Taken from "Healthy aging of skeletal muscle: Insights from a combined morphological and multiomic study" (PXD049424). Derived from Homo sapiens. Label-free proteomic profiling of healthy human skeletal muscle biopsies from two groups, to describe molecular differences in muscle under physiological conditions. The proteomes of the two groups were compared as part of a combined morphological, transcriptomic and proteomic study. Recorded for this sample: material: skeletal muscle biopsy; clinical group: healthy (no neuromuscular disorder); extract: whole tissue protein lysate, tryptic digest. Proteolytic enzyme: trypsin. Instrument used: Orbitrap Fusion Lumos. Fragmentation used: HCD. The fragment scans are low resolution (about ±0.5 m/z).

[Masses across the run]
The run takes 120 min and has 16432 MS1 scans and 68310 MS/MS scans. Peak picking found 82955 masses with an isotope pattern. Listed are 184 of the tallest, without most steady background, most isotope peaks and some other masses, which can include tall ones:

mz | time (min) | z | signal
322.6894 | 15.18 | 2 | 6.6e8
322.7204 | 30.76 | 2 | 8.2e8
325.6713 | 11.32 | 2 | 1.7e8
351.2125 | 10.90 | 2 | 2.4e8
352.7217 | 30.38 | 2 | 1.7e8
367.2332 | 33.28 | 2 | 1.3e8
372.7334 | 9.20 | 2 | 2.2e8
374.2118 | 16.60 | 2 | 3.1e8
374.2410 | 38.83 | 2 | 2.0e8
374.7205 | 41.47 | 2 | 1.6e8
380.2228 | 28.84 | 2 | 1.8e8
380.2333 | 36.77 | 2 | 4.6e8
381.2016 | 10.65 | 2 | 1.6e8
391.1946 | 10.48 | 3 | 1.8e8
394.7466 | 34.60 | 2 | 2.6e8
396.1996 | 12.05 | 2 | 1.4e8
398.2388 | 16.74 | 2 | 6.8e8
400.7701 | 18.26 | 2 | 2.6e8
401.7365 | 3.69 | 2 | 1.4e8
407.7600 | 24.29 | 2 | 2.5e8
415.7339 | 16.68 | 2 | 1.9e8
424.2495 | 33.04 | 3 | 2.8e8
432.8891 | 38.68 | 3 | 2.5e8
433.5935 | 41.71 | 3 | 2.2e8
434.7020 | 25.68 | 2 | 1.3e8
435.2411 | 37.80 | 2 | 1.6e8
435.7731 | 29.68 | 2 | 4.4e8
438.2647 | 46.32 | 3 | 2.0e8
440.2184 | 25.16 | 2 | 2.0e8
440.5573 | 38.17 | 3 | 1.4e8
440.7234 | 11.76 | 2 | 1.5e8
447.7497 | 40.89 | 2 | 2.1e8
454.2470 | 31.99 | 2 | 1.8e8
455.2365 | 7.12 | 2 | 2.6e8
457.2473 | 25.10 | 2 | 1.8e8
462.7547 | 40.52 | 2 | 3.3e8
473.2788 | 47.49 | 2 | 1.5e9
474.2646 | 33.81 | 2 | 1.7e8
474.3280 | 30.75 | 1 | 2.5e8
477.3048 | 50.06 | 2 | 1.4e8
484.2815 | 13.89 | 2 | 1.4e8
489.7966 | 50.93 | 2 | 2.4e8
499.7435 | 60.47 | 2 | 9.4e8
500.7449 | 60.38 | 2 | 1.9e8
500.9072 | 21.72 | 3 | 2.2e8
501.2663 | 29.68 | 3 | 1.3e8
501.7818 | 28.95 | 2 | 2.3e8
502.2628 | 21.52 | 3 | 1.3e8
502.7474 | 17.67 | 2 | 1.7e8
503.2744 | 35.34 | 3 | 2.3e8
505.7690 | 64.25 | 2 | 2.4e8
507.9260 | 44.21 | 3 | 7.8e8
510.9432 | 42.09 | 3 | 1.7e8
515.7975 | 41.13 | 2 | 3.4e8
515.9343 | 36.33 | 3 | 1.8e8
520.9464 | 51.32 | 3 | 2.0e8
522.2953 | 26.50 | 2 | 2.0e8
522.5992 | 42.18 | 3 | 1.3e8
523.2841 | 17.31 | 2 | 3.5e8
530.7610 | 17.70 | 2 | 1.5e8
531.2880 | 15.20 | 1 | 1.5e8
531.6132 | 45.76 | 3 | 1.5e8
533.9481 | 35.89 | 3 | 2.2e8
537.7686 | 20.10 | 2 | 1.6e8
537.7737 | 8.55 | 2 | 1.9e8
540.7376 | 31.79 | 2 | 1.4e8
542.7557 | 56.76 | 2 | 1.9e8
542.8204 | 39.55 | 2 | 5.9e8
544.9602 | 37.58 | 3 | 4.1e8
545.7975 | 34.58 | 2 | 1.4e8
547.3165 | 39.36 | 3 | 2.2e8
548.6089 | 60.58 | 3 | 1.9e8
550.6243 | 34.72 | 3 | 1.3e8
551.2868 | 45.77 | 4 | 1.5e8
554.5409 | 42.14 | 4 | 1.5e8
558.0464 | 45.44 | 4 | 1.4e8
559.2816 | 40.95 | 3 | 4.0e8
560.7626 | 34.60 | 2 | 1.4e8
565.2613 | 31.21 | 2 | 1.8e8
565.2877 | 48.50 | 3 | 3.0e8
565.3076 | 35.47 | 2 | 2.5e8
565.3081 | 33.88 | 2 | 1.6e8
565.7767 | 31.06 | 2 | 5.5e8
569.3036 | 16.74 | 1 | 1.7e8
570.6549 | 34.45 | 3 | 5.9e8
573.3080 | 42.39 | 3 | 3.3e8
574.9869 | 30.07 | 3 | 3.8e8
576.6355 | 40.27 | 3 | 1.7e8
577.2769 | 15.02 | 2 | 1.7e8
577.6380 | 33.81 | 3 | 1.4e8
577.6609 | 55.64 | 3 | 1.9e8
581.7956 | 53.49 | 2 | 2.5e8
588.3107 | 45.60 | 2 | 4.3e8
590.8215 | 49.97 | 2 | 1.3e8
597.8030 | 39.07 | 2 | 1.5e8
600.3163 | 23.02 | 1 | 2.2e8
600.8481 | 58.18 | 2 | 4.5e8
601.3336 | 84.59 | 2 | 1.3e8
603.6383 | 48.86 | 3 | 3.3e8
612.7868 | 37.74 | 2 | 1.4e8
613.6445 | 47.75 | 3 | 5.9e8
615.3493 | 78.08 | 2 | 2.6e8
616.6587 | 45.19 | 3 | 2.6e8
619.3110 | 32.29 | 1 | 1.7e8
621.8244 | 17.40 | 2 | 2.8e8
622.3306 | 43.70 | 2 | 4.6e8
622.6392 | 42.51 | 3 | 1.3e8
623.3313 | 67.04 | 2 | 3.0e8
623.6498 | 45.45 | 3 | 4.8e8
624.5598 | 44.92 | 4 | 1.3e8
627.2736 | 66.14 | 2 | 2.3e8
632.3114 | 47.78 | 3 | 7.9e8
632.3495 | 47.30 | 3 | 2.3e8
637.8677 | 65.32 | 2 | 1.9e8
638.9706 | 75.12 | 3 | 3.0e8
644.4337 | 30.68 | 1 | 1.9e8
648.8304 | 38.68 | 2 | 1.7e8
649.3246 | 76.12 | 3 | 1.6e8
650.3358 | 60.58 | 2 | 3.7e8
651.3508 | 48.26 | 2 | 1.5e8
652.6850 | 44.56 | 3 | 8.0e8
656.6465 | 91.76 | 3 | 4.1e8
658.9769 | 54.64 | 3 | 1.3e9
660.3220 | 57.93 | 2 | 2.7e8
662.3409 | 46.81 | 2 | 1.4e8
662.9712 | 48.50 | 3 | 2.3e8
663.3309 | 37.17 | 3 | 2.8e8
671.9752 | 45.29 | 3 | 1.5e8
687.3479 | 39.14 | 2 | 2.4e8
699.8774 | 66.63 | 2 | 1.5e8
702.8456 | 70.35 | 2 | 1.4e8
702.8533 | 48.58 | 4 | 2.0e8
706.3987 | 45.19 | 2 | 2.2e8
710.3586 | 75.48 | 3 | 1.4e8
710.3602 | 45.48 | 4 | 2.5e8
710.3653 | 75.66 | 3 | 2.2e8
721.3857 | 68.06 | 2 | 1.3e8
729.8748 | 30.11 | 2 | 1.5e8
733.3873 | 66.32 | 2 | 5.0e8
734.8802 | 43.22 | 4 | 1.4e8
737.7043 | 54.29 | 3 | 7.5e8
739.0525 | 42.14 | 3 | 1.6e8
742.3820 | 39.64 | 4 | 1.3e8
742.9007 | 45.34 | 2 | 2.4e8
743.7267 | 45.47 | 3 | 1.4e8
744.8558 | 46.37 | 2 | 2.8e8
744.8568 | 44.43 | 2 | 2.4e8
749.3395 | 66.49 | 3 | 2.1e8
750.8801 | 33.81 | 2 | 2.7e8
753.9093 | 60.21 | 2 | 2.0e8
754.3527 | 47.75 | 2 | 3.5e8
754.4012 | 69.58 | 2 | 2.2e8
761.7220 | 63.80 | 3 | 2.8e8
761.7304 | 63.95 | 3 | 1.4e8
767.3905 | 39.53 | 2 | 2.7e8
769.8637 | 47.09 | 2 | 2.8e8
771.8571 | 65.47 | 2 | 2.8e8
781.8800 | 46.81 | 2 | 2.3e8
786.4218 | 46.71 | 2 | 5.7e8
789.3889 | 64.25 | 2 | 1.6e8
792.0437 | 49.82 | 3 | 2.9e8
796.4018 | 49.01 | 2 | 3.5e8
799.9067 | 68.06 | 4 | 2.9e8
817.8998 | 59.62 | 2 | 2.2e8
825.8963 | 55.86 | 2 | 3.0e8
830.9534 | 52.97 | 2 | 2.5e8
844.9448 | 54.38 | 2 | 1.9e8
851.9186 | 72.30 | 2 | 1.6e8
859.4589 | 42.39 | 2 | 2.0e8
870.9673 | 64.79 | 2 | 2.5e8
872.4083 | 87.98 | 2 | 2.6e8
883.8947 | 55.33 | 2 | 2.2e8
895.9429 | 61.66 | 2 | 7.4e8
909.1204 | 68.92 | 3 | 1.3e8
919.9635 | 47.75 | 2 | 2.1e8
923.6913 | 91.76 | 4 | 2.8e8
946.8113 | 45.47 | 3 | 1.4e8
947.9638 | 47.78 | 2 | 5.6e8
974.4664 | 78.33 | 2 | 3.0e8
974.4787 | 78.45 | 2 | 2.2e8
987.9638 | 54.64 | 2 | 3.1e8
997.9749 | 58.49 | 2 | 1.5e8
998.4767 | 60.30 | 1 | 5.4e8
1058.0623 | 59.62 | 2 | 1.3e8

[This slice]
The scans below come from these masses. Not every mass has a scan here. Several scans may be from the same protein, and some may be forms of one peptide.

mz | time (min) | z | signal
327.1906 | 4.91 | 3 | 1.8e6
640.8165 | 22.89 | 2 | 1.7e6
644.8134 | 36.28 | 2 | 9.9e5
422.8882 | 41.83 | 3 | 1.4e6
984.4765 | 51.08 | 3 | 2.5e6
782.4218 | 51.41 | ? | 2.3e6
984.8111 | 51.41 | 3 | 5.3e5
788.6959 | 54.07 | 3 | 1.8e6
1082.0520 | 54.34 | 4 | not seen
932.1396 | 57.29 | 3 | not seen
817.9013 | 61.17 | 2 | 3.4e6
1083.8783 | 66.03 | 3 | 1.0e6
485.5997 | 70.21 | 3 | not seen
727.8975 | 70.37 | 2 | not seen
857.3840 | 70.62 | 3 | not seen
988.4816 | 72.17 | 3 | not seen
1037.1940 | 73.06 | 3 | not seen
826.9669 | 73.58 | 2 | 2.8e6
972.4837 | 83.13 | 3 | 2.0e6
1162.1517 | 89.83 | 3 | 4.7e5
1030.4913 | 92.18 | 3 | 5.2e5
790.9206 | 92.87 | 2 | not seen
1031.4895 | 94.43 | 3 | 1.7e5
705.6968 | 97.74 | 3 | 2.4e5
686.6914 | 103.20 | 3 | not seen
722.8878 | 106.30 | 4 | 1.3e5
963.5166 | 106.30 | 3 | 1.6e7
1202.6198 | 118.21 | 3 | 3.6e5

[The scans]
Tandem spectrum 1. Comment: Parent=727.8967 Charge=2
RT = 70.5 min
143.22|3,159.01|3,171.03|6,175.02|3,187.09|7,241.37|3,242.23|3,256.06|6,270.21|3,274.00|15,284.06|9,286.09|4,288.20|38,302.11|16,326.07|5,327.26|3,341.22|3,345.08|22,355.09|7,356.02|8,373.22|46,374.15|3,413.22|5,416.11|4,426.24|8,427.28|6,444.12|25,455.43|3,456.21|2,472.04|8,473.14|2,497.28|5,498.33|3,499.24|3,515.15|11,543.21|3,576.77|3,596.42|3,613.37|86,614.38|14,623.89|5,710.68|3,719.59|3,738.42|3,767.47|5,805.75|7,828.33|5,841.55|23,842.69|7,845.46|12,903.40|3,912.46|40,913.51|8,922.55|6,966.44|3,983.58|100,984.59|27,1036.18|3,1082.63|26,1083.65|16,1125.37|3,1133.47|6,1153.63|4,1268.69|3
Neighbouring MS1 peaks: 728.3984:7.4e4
Best candidate: VSDAVAALDPLDLR
Confidence in the match: confident, 99%
Not ruled out: none close
Source protein: Myomesin-2 (MYOM2, P54296)
Fragment ions: y1 (175.02); y2 (288.20); y5 (613.37); y7 (841.55); y8 (912.46); y9 (983.58); y10 (1082.63); y11 (1153.63); y12 (1268.69); b2 (187.09); b3 (302.11); b4 (373.22); b6 (543.21); y2-H2O (270.21); y4-NH3 (499.24); y9-NH3 (966.44); b3-H2O (284.06); b4-H2O (355.09); a3 (274.00); a4 (345.08); a5 (444.12); a6 (515.15); b4+i (374.15); y7+i (842.69); y8+i (913.51); y9+i (984.59); y10+i (1083.65)

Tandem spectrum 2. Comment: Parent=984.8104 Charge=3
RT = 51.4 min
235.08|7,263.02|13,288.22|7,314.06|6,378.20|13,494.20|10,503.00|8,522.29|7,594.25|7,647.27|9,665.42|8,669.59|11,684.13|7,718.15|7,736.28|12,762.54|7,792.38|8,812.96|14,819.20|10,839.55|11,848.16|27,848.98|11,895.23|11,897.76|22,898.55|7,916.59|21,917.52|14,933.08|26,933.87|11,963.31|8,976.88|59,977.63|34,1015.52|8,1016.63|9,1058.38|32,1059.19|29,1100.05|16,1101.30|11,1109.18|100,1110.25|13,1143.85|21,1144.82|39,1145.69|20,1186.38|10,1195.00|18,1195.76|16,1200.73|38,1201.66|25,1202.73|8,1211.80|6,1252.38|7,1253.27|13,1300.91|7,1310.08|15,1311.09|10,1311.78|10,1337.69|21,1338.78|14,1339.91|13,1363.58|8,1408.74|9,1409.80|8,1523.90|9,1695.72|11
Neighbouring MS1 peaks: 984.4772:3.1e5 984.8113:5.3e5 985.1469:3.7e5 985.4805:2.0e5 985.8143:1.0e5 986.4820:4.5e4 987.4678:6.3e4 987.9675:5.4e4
Best candidate: ADFDDTATYSAVATN[Deamidated]AHGQVSTNAAVVVR
Confidence in the match: leaning, 80%
Not ruled out: none close
Source protein: Myomesin-2 (MYOM2, P54296), if the peptide is right
Fragment ions: y9 (916.59); y10 (1015.52); y11 (1143.85); y12 (1200.73); y13 (1337.69); y13(2+) (669.59); y14 (1408.74); y15 (1523.90); y15(2+) (762.54); y16(2+) (812.96); y17 (1695.72); y20(2+) (976.88); y21(2+) (1058.38); y22(2+) (1109.18); y23(2+) (1144.82); y24(2+) (1195.00); y26(2+) (1310.08); b6 (665.42); b7 (736.28); y17-H2O(2+) (839.55); y24-H2O(2+) (1186.38); b6-H2O (647.27); y9+i (917.52); y12+i (1201.66); y13+i (1338.78); y14+i (1409.80)

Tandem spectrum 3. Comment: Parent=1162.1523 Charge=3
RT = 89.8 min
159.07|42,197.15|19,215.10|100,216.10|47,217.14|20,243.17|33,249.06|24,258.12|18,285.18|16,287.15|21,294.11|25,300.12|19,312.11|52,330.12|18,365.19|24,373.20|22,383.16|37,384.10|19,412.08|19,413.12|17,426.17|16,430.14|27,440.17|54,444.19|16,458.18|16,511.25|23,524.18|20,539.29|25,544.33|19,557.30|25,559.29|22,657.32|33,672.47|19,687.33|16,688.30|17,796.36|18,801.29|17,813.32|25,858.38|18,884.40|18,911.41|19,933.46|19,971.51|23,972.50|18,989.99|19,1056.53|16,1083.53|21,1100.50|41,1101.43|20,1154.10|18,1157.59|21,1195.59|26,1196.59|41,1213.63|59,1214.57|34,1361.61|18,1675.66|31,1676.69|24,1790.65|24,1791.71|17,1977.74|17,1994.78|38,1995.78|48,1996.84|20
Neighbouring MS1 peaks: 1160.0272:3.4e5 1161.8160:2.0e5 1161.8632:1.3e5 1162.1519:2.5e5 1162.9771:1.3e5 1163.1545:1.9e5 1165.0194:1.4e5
Best candidate: EISAGVDEQGNIYLGFDCQ[-17.0265]EM[+15.9949]TDASQFTWCK
Confidence in the match: doubtful, 15%
Not ruled out: EISAGVDEQGNIYLGFDCQEM[+15.9949]TDASQ[-17.0265]FTWCK, doubtful, 15%
Too few site-determining ions to place the modification firmly.
Source protein: Myomesin-2 (MYOM2, P54296), if the peptide is right
Fragment ions (first sequence): y14 (1676.69); b2 (243.17); b3 (330.12); b5 (458.18); b6 (557.30); b7 (672.47); b8 (801.29); b11 (1100.50); b12 (1213.63); y17-H2O (1977.74); b3-H2O (312.11); b4-H2O (383.16); b5-H2O (440.17); b6-H2O (539.29); b9-H2O (911.41); b11-NH3 (1083.53); b12-H2O (1195.59); b12-NH3 (1196.59); a2 (215.10); a4 (373.20); imm(W) (159.07); b11+i (1101.43); b12+i (1214.57)

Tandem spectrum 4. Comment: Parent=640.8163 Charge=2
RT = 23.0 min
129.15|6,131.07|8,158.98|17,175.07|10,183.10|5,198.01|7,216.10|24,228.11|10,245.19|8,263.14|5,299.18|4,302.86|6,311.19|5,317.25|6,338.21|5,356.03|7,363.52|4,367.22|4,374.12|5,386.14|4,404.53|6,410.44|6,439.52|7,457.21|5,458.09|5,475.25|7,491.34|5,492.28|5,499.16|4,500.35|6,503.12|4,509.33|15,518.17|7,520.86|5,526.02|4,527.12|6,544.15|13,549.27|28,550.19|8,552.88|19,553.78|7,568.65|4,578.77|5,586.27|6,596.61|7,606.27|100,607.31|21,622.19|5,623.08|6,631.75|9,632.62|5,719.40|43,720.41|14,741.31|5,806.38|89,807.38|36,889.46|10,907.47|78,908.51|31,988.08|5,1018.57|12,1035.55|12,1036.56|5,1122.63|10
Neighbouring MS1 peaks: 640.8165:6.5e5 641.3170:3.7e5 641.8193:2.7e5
Best candidate: ASSQTSLGGTICR
Confidence in the match: fairly confident, 90%
Not ruled out: none close
Source protein: Myomesin-2 (MYOM2, P54296)
Fragment ions: y1 (175.07); y4 (492.28); y5 (549.27); y6 (606.27); y7 (719.40); y8 (806.38); y9 (907.47); y10 (1035.55); y11 (1122.63); b2 (158.98); b4 (374.12); y9-H2O (889.46); y10-NH3 (1018.57); y10-H2O(2+) (509.33); y11-H2O(2+) (552.88); b3-H2O (228.11); b5-H2O (457.21); b6-H2O (544.15); a2 (131.07); precursor-H2O(2+) (631.75); y5+i (550.19); y6+i (607.31); y7+i (720.41); y8+i (807.38); y9+i (908.51); y10+i (1036.56)

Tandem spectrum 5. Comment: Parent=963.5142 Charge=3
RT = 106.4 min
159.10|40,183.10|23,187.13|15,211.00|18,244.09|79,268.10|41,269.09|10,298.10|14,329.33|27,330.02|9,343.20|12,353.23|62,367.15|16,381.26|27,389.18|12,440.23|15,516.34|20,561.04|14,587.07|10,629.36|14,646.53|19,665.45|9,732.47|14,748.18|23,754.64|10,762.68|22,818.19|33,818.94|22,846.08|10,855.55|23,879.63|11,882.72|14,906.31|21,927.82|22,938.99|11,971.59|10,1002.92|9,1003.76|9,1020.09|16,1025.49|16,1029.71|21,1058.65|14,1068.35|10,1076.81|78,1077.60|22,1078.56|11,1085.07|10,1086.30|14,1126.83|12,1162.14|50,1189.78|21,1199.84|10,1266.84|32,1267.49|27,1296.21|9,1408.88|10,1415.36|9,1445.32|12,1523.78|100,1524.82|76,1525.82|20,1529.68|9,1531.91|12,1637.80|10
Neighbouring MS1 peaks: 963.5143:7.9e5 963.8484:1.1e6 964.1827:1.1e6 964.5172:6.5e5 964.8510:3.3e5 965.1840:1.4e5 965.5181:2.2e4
Best candidate: SVGLPIGLPLSSMIPYTHFDVQFLEK
Confidence in the match: confident, 99%
Not ruled out: none close
Source protein: Myomesin-2 (MYOM2, P54296)
Fragment ions: y3 (389.18); y8 (1025.49); y12 (1523.78); y12(2+) (762.68); y13(2+) (818.94); y15(2+) (927.82); y16(2+) (971.59); y18(2+) (1076.81); y22(2+) (1266.84); y23(3+) (882.72); b2 (187.13); b3 (244.09); a2 (159.10); y12+i (1524.82)

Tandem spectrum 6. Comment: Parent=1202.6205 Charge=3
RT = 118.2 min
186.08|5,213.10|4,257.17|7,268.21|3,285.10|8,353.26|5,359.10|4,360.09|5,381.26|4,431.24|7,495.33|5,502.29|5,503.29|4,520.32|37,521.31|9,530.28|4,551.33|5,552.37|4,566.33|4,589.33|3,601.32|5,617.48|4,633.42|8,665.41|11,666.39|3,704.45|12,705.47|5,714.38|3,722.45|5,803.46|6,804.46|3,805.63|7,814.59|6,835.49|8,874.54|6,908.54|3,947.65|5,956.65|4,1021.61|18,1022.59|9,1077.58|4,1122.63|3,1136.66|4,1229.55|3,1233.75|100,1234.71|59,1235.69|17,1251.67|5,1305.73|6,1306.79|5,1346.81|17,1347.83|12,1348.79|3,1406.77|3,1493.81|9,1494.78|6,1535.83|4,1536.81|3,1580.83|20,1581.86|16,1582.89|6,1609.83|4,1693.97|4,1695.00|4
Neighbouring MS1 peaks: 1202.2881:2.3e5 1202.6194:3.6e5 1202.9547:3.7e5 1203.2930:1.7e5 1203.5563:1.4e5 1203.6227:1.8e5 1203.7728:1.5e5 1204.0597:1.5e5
Best candidate: GGAVPIGIGIGNADITEM[Oxidation]Q[Deamidated]TISFIPDFAVAIPTFR
Confidence in the match: leaning, 70%
Not ruled out: GGAVPIGIGIGN[Deamidated]ADITEM[Oxidation]QTISFIPDFAVAIPTFR, doubtful, 15%
Too few site-determining ions to place the modification firmly.
Source protein: Collagen alpha-3(VI) chain (COL6A3, P12111)
Fragment ions (first sequence): y4 (520.32); y5 (633.42); y6 (704.45); y7 (803.46); y9 (1021.61); y10 (1136.66); y11 (1233.75); y11(2+) (617.48); y12 (1346.81); y13 (1493.81); y14 (1580.83); y15 (1693.97); b3 (186.08); b4 (285.10); b6 (495.33); b7 (552.37); b8 (665.41); b9 (722.45); b10 (835.49); b13 (1077.58); b15 (1305.73); b16 (1406.77); b17 (1535.83); y4-H2O (502.29); a4 (257.17); y4+i (521.31); b8+i (666.39); y6+i (705.47); y7+i (804.46); y9+i (1022.59); y11+i (1234.71); b15+i (1306.79); y12+i (1347.83); y13+i (1494.78); b17+i (1536.81); y14+i (1581.86); y15+i (1695.00)

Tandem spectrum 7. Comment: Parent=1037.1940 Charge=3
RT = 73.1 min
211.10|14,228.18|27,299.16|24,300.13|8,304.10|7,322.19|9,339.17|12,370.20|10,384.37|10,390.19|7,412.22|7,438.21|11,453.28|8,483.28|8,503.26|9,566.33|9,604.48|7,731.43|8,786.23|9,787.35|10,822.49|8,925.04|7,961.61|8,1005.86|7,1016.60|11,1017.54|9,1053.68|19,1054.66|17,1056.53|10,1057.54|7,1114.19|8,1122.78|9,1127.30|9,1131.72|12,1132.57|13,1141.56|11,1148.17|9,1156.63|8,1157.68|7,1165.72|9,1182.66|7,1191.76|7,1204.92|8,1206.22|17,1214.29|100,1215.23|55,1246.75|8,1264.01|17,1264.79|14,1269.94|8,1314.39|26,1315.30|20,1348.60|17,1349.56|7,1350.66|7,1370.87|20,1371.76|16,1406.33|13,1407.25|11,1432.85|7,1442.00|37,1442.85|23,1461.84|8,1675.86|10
Best candidate: VQAALTVPSHPYGITLLNCDGHSMTLGWK
Confidence in the match: fairly confident, 90%
Not ruled out: none close
Source protein: Myomesin-2 (MYOM2, P54296)
Fragment ions: y3 (390.19); y5 (604.48); y7 (822.49); y9 (1016.60); y10 (1131.72); y12 (1348.60); y13 (1461.84); y13(2+) (731.43); y15 (1675.86); y19(2+) (1053.68); y21(2+) (1165.72); y22(2+) (1214.29); y23(2+) (1264.01); y24(2+) (1314.39); y25(2+) (1370.87); y26(2+) (1406.33); y27(2+) (1442.00); y27(3+) (961.61); b2 (228.18); b3 (299.16); b4 (370.20); b5 (483.28); y21-H2O(2+) (1156.63); y27-H2O(2+) (1432.85); b2-NH3 (211.10); b12-H2O (1246.75); y4 or b10(2+) (503.26); y10(2+) or b6-H2O (566.33); y12+i (1349.56)

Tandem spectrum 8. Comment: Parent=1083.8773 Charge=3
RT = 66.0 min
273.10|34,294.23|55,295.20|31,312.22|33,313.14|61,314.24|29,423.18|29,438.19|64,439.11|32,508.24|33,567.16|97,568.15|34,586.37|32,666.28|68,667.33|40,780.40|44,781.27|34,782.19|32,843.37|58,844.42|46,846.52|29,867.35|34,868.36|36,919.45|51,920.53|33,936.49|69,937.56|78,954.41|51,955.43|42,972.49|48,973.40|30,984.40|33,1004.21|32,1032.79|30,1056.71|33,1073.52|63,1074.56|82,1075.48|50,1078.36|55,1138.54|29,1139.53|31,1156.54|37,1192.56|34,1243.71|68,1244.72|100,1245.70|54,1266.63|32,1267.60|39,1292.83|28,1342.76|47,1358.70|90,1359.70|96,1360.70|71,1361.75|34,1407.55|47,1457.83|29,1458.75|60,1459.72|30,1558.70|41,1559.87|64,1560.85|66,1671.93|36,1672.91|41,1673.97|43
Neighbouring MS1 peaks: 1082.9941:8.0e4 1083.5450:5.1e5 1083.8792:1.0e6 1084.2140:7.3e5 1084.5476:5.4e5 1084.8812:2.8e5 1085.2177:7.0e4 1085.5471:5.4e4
Best candidate: NWHEVNSSPSKPTILTVDGLTEGSLYEFK selected as M+1
Confidence in the match: tentative, 40%
Not ruled out: NWHEVN[Deamidated]SSPSKPTILTVDGLTEGSLYEFK, doubtful, 10%
Deamidation and a 13C precursor both add about 1 Da.
Source protein: Myomesin-2 (MYOM2, P54296), if the peptide is right
Fragment ions (first sequence): y2 (294.23); y3 (423.18); y4 (586.37); y7 (843.37); y8 (972.49); y9 (1073.52); y11 (1243.71); y12 (1358.70); y13 (1457.83); y14 (1558.70); y15 (1671.93); b3 (438.19); b4 (567.16); b5 (666.28); b7 (867.35); b8 (954.41); b10 (1138.54); b11 (1266.63); a2 (273.10); b4+i (568.15); y8+i (973.40); y12+i (1359.70)

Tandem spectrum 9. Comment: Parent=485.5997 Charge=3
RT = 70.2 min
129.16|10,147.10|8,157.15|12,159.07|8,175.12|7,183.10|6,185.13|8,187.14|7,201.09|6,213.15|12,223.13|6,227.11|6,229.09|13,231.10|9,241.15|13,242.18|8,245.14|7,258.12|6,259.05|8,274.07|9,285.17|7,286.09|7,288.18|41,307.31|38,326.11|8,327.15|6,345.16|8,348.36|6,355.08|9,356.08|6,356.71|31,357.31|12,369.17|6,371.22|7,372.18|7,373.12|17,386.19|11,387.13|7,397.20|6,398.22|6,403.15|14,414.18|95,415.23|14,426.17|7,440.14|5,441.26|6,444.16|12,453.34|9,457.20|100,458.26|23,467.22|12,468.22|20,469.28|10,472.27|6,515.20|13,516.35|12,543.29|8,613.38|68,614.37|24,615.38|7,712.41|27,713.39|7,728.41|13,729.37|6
Same neutral mass as scan 1, at another charge and at about the same time. Shared peaks include that scan's b2, b4, b6, y1, y2 and y5.
Best candidate: VSDAVAALDPLDLR
Confidence in the match: confident, 99%
Not ruled out: none close
Source protein: Myomesin-2 (MYOM2, P54296)
Fragment ions: y1 (175.12); y2 (288.18); y3 (403.15); y4 (516.35); y5 (613.38); y5(2+) (307.31); y6 (728.41); y8(2+) (457.20); b2 (187.14); b4 (373.12); b5 (472.27); b6 (543.29); y1-H2O (157.15); y3-NH3 (386.19); a2 (159.07); a3 (274.07); b4-H2O or b8-H2O(2+) (355.08); y6+i (729.37)

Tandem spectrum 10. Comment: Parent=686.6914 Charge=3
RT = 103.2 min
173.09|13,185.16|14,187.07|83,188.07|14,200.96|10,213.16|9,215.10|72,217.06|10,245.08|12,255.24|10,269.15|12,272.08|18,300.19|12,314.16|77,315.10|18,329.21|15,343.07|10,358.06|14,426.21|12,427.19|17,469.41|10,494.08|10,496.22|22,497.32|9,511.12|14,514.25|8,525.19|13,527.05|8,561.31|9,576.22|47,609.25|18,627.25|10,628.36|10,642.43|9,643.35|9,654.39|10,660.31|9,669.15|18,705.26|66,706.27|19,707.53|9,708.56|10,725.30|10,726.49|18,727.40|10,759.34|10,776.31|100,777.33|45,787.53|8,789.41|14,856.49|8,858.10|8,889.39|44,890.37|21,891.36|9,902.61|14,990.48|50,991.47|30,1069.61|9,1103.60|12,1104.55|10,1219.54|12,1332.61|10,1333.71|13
Best candidate: DVVLSIVNDLTIAESNCPR
Confidence in the match: fairly confident, 90%
Not ruled out: none close
Source protein: Collagen alpha-3(VI) chain (COL6A3, P12111)
Fragment ions: y2 (272.08); y4(2+) (245.08); y5 (576.22); y6 (705.26); y7 (776.31); y8 (889.39); y9 (990.48); y10 (1103.60); y12 (1332.61); b2 (215.10); b3 (314.16); b4 (427.19); b5 (514.25); b6 (627.25); b7 (726.49); b9-H2O(2+) (469.41); a2 (187.07); b5-H2O or y9(2+) (496.22); y6+i (706.27); b7+i (727.40); y7+i (777.33); y8+i (890.37); y9+i (991.47); y10+i (1104.55)

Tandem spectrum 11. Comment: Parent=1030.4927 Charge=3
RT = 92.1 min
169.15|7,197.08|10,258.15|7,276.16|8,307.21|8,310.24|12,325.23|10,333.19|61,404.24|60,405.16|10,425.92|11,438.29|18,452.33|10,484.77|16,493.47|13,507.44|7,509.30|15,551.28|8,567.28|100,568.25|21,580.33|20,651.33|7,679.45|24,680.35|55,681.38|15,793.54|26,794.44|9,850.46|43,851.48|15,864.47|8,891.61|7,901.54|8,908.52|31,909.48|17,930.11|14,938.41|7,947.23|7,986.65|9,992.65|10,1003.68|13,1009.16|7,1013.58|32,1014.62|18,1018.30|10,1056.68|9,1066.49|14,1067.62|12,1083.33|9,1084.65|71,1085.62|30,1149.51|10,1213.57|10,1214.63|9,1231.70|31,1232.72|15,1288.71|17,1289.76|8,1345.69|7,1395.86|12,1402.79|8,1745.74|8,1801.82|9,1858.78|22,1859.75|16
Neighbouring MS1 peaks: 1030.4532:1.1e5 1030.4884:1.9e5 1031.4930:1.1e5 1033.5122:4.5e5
Best candidate: KPVIAAVNGYAFGGGCE[-18.0106]LAM[+15.9949]MCDIIYAGEK
Confidence in the match: doubtful, 20%
Not ruled out: KPVIAAVNGYAFGGGCE[-18.0106]LAMM[+15.9949]CDIIYAGEK, doubtful, 15%
Too few site-determining ions to place the modification firmly.
Source protein: Enoyl-CoA hydratase, mitochondrial (ECHS1, P30084), if the peptide is right
Fragment ions (first sequence): y2 (276.16); y3 (333.19); y4 (404.24); y5 (567.28); y6 (680.35); y8 (908.52); y17 (1801.82); y18 (1858.78); y18(2+) (930.11); y19(2+) (1003.68); b3 (325.23); b4 (438.29); b5 (509.30); b6 (580.33); b7 (679.45); b9 (850.46); b9(2+) (425.92); b10 (1013.58); b10(2+) (507.44); b11 (1084.65); b12 (1231.70); b13 (1288.71); b14 (1345.69); b15 (1402.79); y2-H2O (258.15); b3-H2O (307.21); a11 (1056.68); b8 or y7 (793.54); y4+i (405.16); y5+i (568.25); y6+i (681.38); b9+i (851.48); y8+i (909.48); b10+i (1014.62); b11+i (1085.62); b12+i (1232.72); b13+i (1289.76); y18+i (1859.75)

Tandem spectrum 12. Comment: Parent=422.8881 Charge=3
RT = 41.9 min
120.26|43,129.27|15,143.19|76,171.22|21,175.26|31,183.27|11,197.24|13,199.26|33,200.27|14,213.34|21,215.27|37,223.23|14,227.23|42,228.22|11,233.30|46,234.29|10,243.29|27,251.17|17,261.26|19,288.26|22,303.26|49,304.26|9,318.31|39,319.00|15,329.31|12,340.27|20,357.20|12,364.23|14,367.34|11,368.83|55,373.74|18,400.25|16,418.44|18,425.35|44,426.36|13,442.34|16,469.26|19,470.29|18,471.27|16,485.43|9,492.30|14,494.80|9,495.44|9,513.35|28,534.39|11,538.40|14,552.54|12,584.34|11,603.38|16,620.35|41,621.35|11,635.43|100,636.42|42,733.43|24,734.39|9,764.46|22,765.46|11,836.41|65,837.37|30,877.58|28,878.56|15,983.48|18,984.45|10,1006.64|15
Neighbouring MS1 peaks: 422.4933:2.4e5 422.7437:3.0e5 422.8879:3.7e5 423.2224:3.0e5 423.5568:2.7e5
Best candidate: AVLFCLSDDKR
Confidence in the match: fairly confident, 90%
Not ruled out: none close
Source protein: Cofilin-2 (CFL2, Q9Y281)
Fragment ions: y1 (175.26); y2 (303.26); y5 (620.35); y6 (733.43); y6(2+) (367.34); y7 (836.41); y8 (983.48); y8(2+) (492.30); b2 (171.22); b5 (534.39); b8(2+) (425.35); y3-H2O (400.25); a2 (143.19); imm(F) (120.26); y5+i (621.35); y7+i (837.37); y8+i (984.45)

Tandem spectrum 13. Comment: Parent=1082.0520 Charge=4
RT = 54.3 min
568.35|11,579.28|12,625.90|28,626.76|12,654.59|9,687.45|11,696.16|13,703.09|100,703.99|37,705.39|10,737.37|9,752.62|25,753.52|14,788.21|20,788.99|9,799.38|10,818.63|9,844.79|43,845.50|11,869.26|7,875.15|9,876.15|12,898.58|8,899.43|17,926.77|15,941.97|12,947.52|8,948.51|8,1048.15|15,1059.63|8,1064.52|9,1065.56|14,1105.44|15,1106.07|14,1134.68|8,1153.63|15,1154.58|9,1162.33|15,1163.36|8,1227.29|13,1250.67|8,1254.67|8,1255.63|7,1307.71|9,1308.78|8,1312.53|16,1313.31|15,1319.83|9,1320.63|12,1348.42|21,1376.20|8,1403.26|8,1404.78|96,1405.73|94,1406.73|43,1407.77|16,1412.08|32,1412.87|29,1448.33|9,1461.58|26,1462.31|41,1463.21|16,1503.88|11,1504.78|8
Best candidate: RLQAVHLEGEKEIAIYQDDLEGDAQVPGPPTGVHASEISR
Confidence in the match: fairly confident, 90%
Not ruled out: none close
Source protein: Myomesin-2 (MYOM2, P54296)
Fragment ions: y7 (799.38); y8 (898.58); y11 (1153.63); y12 (1250.67); y13 (1307.71); y13(2+) (654.59); y14 (1404.78); y14(2+) (703.09); y25(2+) (1319.83); y26(2+) (1376.20); b5 (568.35); b6 (705.39); b7 (818.63); b8 (947.52); b12(2+) (696.16); b14(2+) (788.21); b15(2+) (844.79); b22(2+) (1254.67); b23(2+) (1312.53); b26(2+) (1461.58); b6-H2O (687.45); b13(2+) or y15(2+) (752.62); y27(2+) or b25(2+) (1412.08); y15 or b13 (1503.88); y11+i (1154.58); y13+i (1308.78); y14+i (1405.73)

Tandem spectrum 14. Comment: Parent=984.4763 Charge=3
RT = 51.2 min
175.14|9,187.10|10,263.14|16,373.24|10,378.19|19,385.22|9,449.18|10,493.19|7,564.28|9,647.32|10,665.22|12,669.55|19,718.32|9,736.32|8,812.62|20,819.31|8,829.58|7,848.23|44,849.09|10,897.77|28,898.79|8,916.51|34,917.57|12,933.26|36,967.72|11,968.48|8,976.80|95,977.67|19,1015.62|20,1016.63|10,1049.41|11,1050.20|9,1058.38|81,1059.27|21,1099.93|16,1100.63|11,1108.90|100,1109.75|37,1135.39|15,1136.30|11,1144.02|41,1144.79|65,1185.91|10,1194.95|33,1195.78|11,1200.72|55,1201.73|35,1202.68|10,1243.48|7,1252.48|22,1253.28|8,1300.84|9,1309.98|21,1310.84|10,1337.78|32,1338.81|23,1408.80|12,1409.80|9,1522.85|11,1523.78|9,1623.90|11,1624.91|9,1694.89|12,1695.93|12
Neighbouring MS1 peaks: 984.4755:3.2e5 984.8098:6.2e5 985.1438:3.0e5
Best candidate: ADFDDTATYSAVATNAHGQVSTNAAVVVR
Confidence in the match: confident, 99%
Not ruled out: none close
Source protein: Myomesin-2 (MYOM2, P54296)
Fragment ions: y1 (175.14); y3 (373.24); y8 (829.58); y9 (916.51); y10 (1015.62); y12 (1200.72); y13 (1337.78); y13(2+) (669.55); y14 (1408.80); y15 (1522.85); y16 (1623.90); y16(2+) (812.62); y17 (1694.89); y17(2+) (848.23); y18(2+) (897.77); y19(2+) (933.26); y20(2+) (976.80); y21(2+) (1058.38); y22(2+) (1108.90); y23(2+) (1144.02); y24(2+) (1194.95); y25(2+) (1252.48); y26(2+) (1309.98); b2 (187.10); b4 (449.18); b5 (564.28); b6 (665.22); b7 (736.32); y20-H2O(2+) (967.72); y26-H2O(2+) (1300.84); b6-H2O (647.32); b7-H2O (718.32); b8-H2O (819.31); y9+i (917.57); y10+i (1016.63); y12+i (1201.73); y13+i (1338.81); y14+i (1409.80); y15+i (1523.78); y16+i (1624.91); y17+i (1695.93)

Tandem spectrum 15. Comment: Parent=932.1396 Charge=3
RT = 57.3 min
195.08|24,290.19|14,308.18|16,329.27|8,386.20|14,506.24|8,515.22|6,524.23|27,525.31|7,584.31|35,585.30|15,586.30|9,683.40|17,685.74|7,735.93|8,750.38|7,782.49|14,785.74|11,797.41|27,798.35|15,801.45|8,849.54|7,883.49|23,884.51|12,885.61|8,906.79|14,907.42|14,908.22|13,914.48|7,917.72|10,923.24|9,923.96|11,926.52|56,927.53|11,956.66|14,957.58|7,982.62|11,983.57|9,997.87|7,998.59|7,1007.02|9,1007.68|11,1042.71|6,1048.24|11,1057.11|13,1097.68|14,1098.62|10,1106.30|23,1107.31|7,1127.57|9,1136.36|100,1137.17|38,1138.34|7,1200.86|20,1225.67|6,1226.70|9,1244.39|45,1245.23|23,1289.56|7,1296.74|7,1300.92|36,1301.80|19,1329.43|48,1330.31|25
Best candidate: unidentified

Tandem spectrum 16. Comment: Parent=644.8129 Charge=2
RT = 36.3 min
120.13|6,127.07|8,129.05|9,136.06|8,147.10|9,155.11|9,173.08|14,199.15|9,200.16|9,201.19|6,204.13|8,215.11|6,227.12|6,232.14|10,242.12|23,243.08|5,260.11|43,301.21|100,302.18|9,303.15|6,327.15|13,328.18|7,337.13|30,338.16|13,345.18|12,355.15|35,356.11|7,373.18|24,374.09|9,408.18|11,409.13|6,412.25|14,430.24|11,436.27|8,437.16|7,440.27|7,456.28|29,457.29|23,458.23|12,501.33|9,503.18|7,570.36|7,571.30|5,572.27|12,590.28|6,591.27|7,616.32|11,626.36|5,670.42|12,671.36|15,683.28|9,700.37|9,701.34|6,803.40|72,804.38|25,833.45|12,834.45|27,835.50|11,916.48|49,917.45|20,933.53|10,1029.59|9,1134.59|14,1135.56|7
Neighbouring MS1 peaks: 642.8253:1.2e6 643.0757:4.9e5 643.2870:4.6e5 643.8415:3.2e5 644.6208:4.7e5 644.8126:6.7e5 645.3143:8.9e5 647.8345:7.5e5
Best candidate: DGSLICQAAEPGK
Confidence in the match: fairly confident, 90%
Not ruled out: none close
Source protein: Myomesin-2 (MYOM2, P54296)
Fragment ions: y1 (147.10); y2 (204.13); y3 (301.21); y4 (430.24); y5 (501.33); y6 (572.27); y7 (700.37); y8 (803.40); y9 (916.48); y10 (1029.59); b2 (173.08); b3 (260.11); b4 (373.18); y1-H2O (129.05); y4-H2O (412.25); b2-H2O (155.11); b3-H2O (242.12); b4-H2O (355.15); a3 (232.14); a4 (345.18); b4-H2O+i (356.11); y8+i (804.38); y9+i (917.45)

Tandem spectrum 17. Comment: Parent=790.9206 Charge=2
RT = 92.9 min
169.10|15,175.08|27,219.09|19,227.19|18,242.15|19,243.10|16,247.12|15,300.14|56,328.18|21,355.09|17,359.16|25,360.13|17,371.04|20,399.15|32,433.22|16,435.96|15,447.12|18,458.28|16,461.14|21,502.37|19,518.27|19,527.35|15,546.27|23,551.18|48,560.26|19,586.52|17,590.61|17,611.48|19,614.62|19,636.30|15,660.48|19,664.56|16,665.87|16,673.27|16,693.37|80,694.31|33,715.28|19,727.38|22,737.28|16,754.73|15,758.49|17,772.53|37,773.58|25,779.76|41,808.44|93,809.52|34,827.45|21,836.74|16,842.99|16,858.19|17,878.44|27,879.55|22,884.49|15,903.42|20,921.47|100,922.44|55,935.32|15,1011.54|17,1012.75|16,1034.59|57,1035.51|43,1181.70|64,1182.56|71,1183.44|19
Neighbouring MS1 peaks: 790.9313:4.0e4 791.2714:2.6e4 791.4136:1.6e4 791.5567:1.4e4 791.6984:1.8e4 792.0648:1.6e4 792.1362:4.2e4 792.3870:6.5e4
Best candidate: no peptide assigned

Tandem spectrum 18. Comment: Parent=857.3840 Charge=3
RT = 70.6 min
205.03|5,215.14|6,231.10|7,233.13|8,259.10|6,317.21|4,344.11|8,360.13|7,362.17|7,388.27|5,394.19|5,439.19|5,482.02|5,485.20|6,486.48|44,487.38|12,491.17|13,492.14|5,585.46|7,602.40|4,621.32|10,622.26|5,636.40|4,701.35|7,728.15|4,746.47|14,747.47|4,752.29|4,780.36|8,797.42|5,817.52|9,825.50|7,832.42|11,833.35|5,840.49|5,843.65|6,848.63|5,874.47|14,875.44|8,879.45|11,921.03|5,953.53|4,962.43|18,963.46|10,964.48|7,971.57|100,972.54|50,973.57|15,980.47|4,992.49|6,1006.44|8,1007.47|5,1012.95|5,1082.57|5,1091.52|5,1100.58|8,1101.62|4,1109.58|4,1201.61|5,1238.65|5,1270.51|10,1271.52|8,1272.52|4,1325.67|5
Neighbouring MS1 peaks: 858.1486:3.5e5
Best candidate: no confident match

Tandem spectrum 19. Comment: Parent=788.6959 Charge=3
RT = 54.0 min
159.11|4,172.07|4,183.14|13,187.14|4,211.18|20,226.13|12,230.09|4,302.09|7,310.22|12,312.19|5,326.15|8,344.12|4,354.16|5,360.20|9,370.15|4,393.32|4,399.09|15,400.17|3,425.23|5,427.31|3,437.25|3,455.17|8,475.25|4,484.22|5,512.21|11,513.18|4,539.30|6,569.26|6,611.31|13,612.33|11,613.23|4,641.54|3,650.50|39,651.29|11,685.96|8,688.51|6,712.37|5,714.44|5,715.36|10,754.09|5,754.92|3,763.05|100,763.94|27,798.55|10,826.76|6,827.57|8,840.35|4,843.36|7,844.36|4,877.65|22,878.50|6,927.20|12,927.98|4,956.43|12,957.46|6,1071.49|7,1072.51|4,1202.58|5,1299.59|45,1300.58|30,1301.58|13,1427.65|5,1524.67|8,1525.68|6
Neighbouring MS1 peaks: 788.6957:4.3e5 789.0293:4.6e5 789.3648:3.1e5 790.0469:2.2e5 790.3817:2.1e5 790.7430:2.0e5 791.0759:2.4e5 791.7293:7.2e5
Best candidate: DADPLVTGAPGAPMDLQCHDANR
Confidence in the match: fairly confident, 90%
Not ruled out: none close
Source protein: Myomesin-2 (MYOM2, P54296)
Fragment ions: y3 (360.20); y4 (475.25); y5 (612.33); y6 (715.36); y7 (843.36); y8 (956.43); y9 (1071.49); y10 (1202.58); y11 (1299.59); y11(2+) (650.50); y12(2+) (685.96); y13 (1427.65); y13(2+) (714.44); y14 (1524.67); y14(2+) (763.05); y15(2+) (798.55); y17(2+) (877.65); y18(2+) (927.20); b2 (187.14); b3 (302.09); b4 (399.09); b5 (512.21); b6 (611.31); b7 (712.37); b9 (840.35); a2 (159.11); a5 (484.22); b4+i (400.17); b5+i (513.18); y5+i (613.23); y7+i (844.36); y8+i (957.46); y9+i (1072.51); y11+i (1300.58); y14+i (1525.68)

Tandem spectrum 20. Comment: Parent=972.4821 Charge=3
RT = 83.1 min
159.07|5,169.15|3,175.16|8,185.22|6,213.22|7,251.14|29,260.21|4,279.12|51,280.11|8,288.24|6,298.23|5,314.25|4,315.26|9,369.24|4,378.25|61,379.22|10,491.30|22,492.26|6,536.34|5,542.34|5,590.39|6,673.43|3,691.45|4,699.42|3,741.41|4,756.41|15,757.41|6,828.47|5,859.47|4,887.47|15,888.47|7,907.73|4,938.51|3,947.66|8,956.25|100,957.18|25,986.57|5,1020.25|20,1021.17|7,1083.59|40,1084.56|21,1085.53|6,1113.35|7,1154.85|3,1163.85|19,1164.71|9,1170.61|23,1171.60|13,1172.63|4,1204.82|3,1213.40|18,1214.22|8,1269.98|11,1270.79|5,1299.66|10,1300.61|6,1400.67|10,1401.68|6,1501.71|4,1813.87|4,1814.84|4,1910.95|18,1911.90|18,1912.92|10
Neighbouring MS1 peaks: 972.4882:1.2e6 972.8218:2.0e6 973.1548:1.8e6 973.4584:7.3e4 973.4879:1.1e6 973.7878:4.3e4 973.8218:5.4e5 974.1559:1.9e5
Best candidate: DYVIVTWKPPNTTTESPVMGYFVDR
Confidence in the match: confident, 99%
Not ruled out: none close
Source protein: Myomesin-2 (MYOM2, P54296)
Fragment ions: y1 (175.16); y4 (536.34); y5 (699.42); y6 (756.41); y7 (887.47); y8 (986.57); y9 (1083.59); y9(2+) (542.34); y10 (1170.61); y11 (1299.66); y12 (1400.67); y13 (1501.71); y16 (1813.87); y16(2+) (907.73); y17 (1910.95); y17(2+) (956.25); y18(2+) (1020.25); y19(2+) (1113.35); y20(2+) (1163.85); y21(2+) (1213.40); y22(2+) (1269.98); b2 (279.12); b3 (378.25); b4 (491.30); b5 (590.39); b6 (691.45); b6-H2O (673.43); a2 (251.14); imm(W) (159.07); b3+i (379.22); b4+i (492.26); y6+i (757.41); y7+i (888.47); y9+i (1084.56); y10+i (1171.60); y11+i (1300.61); y12+i (1401.68); y16+i (1814.84); y17+i (1911.90)

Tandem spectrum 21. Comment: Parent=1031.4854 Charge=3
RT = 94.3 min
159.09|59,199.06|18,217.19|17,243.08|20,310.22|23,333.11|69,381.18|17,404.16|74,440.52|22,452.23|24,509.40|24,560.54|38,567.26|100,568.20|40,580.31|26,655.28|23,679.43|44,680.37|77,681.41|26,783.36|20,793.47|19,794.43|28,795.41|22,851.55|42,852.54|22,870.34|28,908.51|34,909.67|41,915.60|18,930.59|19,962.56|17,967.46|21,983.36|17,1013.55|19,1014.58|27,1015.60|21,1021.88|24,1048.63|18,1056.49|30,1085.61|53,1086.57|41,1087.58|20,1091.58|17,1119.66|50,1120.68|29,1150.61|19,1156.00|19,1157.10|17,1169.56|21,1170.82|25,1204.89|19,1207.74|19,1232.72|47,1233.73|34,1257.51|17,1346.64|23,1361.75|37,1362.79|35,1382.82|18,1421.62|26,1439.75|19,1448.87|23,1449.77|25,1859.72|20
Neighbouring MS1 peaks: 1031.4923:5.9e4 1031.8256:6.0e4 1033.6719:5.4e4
Best candidate: KPVIAAVN[+0.9840]GYAFGGGCELAMMCDIIYAGEK
Confidence in the match: fairly confident, 90%
Not ruled out: none close
Source protein: Enoyl-CoA hydratase, mitochondrial (ECHS1, P30084)
Fragment ions: y3 (333.11); y4 (404.16); y5 (567.26); y6 (680.37); y7 (793.47); y8 (908.51); y23(2+) (1207.74); y24(2+) (1257.51); b5 (509.40); b6 (580.31); b7 (679.43); b8 (794.43); b9 (851.55); b10 (1014.58); b11 (1085.61); b12 (1232.72); b14 (1346.64); b23(2+) (1150.61); y13-H2O (1439.75); b20-NH3(2+) or b20-H2O(2+) (967.46); y5+i (568.20); y6+i (681.41); b9+i (852.54); b10+i (1015.60); b11+i (1086.57); b12+i (1233.73)

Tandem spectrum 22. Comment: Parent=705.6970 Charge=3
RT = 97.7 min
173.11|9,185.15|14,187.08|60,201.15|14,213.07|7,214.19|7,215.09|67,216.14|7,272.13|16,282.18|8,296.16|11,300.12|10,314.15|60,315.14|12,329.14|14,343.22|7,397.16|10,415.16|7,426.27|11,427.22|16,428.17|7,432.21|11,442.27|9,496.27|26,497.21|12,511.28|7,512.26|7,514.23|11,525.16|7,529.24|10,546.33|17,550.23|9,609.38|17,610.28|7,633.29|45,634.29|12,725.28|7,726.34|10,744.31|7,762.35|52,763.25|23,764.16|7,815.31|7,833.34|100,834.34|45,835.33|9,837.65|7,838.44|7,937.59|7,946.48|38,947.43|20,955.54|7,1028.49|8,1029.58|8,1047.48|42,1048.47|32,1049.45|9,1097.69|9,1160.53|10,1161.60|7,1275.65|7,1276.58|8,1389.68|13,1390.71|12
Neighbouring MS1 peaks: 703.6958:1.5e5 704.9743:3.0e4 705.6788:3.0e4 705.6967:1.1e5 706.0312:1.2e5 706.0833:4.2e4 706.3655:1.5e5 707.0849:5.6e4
Compared with scan 10, this peptide measures about 57.02 Da heavier. Recurring here: that scan's b2, b3, b4, b5 and b7. Shifted by that mass: that scan's y2 to 329.14 (y3 here), y5 to 633.29 (y6 here), y6 to 762.35 (y7 here), y7 to 833.34 (y8 here), y8 to 946.48 (y9 here).
Best candidate: DVVLSIVNDLTIAESNCPRG
Confidence in the match: fairly confident, 90%
Not ruled out: none close
Source protein: Collagen alpha-3(VI) chain (COL6A3, P12111)
Fragment ions: y3 (329.14); y4 (432.21); y5 (546.33); y6 (633.29); y7 (762.35); y8 (833.34); y9 (946.48); y10 (1047.48); y11 (1160.53); y12 (1275.65); y13 (1389.68); b2 (215.09); b3 (314.15); b4 (427.22); b5 (514.23); b7 (726.34); b9 (955.54); y4-NH3 (415.16); y5-NH3 (529.24); y7-H2O (744.31); y8-H2O (815.31); b3-H2O (296.16); b5-H2O (496.27); b6-H2O (609.38); b9-H2O (937.59); a2 (187.08); b6-H2O+i (610.28); y6+i (634.29); y7+i (763.25); y8+i (834.34); y9+i (947.43); y10+i (1048.47); y11+i (1161.60); y13+i (1390.71)

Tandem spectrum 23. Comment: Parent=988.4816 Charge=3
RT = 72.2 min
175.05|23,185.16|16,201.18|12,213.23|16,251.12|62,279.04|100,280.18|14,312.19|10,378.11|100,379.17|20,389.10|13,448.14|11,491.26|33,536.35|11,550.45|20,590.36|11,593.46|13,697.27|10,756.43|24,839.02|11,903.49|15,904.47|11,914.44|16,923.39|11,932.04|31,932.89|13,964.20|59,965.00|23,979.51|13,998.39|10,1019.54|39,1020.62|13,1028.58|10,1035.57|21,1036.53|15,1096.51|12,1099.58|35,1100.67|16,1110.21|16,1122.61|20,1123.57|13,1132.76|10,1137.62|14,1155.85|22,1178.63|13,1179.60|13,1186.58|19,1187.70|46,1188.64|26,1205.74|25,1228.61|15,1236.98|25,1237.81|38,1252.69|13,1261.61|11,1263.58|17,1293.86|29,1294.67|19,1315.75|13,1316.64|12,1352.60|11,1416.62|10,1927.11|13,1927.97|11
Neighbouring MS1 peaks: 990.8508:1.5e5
Relative to scan 20, the neutral mass is about 48.00 Da heavier. The peaks in common include scan 20's b2, b3, b4, b5, y1, y4 and y6. Moved by the same mass, divided by the ion's charge: that scan's y20(2+) to 1187.70, y21(2+) to 1236.98, y22(2+) to 1293.86.
Best candidate: DYVIVTW[Dioxidation]KPPNTTTESPVM[Oxidation]GYFVDR
Confidence in the match: fairly confident, 85%
Not ruled out: none close
Source protein: Myomesin-2 (MYOM2, P54296)
Fragment ions: y1 (175.05); y3 (389.10); y4 (536.35); y6 (756.43); y7 (903.49); y9 (1099.58); y9(2+) (550.45); y10 (1186.58); y11 (1315.75); y12 (1416.62); y17(2+) (964.20); y20(2+) (1187.70); y21(2+) (1236.98); y22(2+) (1293.86); b2 (279.04); b3 (378.11); b4 (491.26); b5 (590.36); y20-H2O(2+) (1178.63); b8-H2O (1019.54); b21-H2O(2+) (1205.74); a2 (251.12); b3+i (379.17); y7+i (904.47); b8-H2O+i (1020.62); y9+i (1100.67); y11+i (1316.64)

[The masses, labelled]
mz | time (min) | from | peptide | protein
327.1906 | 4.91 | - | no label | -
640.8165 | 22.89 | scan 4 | ASSQTSLGGTICR | MYOM2
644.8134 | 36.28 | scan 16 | DGSLICQAAEPGK | MYOM2
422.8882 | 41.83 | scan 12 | AVLFCLSDDKR | CFL2
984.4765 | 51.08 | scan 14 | ADFDDTATYSAVATNAHGQVSTNAAVVVR | MYOM2
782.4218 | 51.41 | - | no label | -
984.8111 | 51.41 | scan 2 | ADFDDTATYSAVATN[Deamidated]AHGQVSTNAAVVVR (uncertain) | MYOM2, if the peptide is right
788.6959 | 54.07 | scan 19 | DADPLVTGAPGAPMDLQCHDANR | MYOM2
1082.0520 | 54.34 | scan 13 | RLQAVHLEGEKEIAIYQDDLEGDAQVPGPPTGVHASEISR | MYOM2
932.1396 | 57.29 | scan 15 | no label | -
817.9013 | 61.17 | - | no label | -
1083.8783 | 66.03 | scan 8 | NWHEVNSSPSKPTILTVDGLTEGSLYEFK selected as M+1 (only a guess) | MYOM2, if the peptide is right
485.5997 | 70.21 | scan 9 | VSDAVAALDPLDLR | MYOM2
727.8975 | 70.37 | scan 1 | VSDAVAALDPLDLR | MYOM2
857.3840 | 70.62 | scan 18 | no label | -
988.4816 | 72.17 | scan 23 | DYVIVTW[Dioxidation]KPPNTTTESPVM[Oxidation]GYFVDR | MYOM2
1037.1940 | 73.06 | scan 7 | VQAALTVPSHPYGITLLNCDGHSMTLGWK | MYOM2
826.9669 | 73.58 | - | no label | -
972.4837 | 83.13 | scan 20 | DYVIVTWKPPNTTTESPVMGYFVDR | MYOM2
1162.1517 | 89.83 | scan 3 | EISAGVDEQGNIYLGFDCQ[-17.0265]EM[+15.9949]TDASQFTWCK (only a guess) | MYOM2, if the peptide is right
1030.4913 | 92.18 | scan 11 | KPVIAAVNGYAFGGGCE[-18.0106]LAM[+15.9949]MCDIIYAGEK (only a guess) | ECHS1, if the peptide is right
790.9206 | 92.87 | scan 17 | no label | -
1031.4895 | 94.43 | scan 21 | KPVIAAVN[+0.9840]GYAFGGGCELAMMCDIIYAGEK | ECHS1
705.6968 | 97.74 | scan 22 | DVVLSIVNDLTIAESNCPRG | COL6A3
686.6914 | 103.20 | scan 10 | DVVLSIVNDLTIAESNCPR | COL6A3
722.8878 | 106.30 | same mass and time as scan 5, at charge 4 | SVGLPIGLPLSSMIPYTHFDVQFLEK | MYOM2
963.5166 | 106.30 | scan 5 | SVGLPIGLPLSSMIPYTHFDVQFLEK | MYOM2
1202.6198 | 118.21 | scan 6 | GGAVPIGIGIGNADITEM[Oxidation]Q[Deamidated]TISFIPDFAVAIPTFR (site uncertain) | COL6A3

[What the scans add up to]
- Scans 1, 4, 5, 7, 9, 13, 14, 16, 19, 20 and 23: 9 peptides of Myomesin-2 (MYOM2, P54296). These scans cover residues 57-69, 190-202, 219-247, 258-283, 374-421, 471-524 and 704-732 of its 1465 residues. Scans 2, 3 and 8 may belong here too.
- Scans 6, 10 and 22: 3 peptides of Collagen alpha-3(VI) chain (COL6A3, P12111). These scans cover residues 1158-1192 and 2423-2442 of its 3177 residues.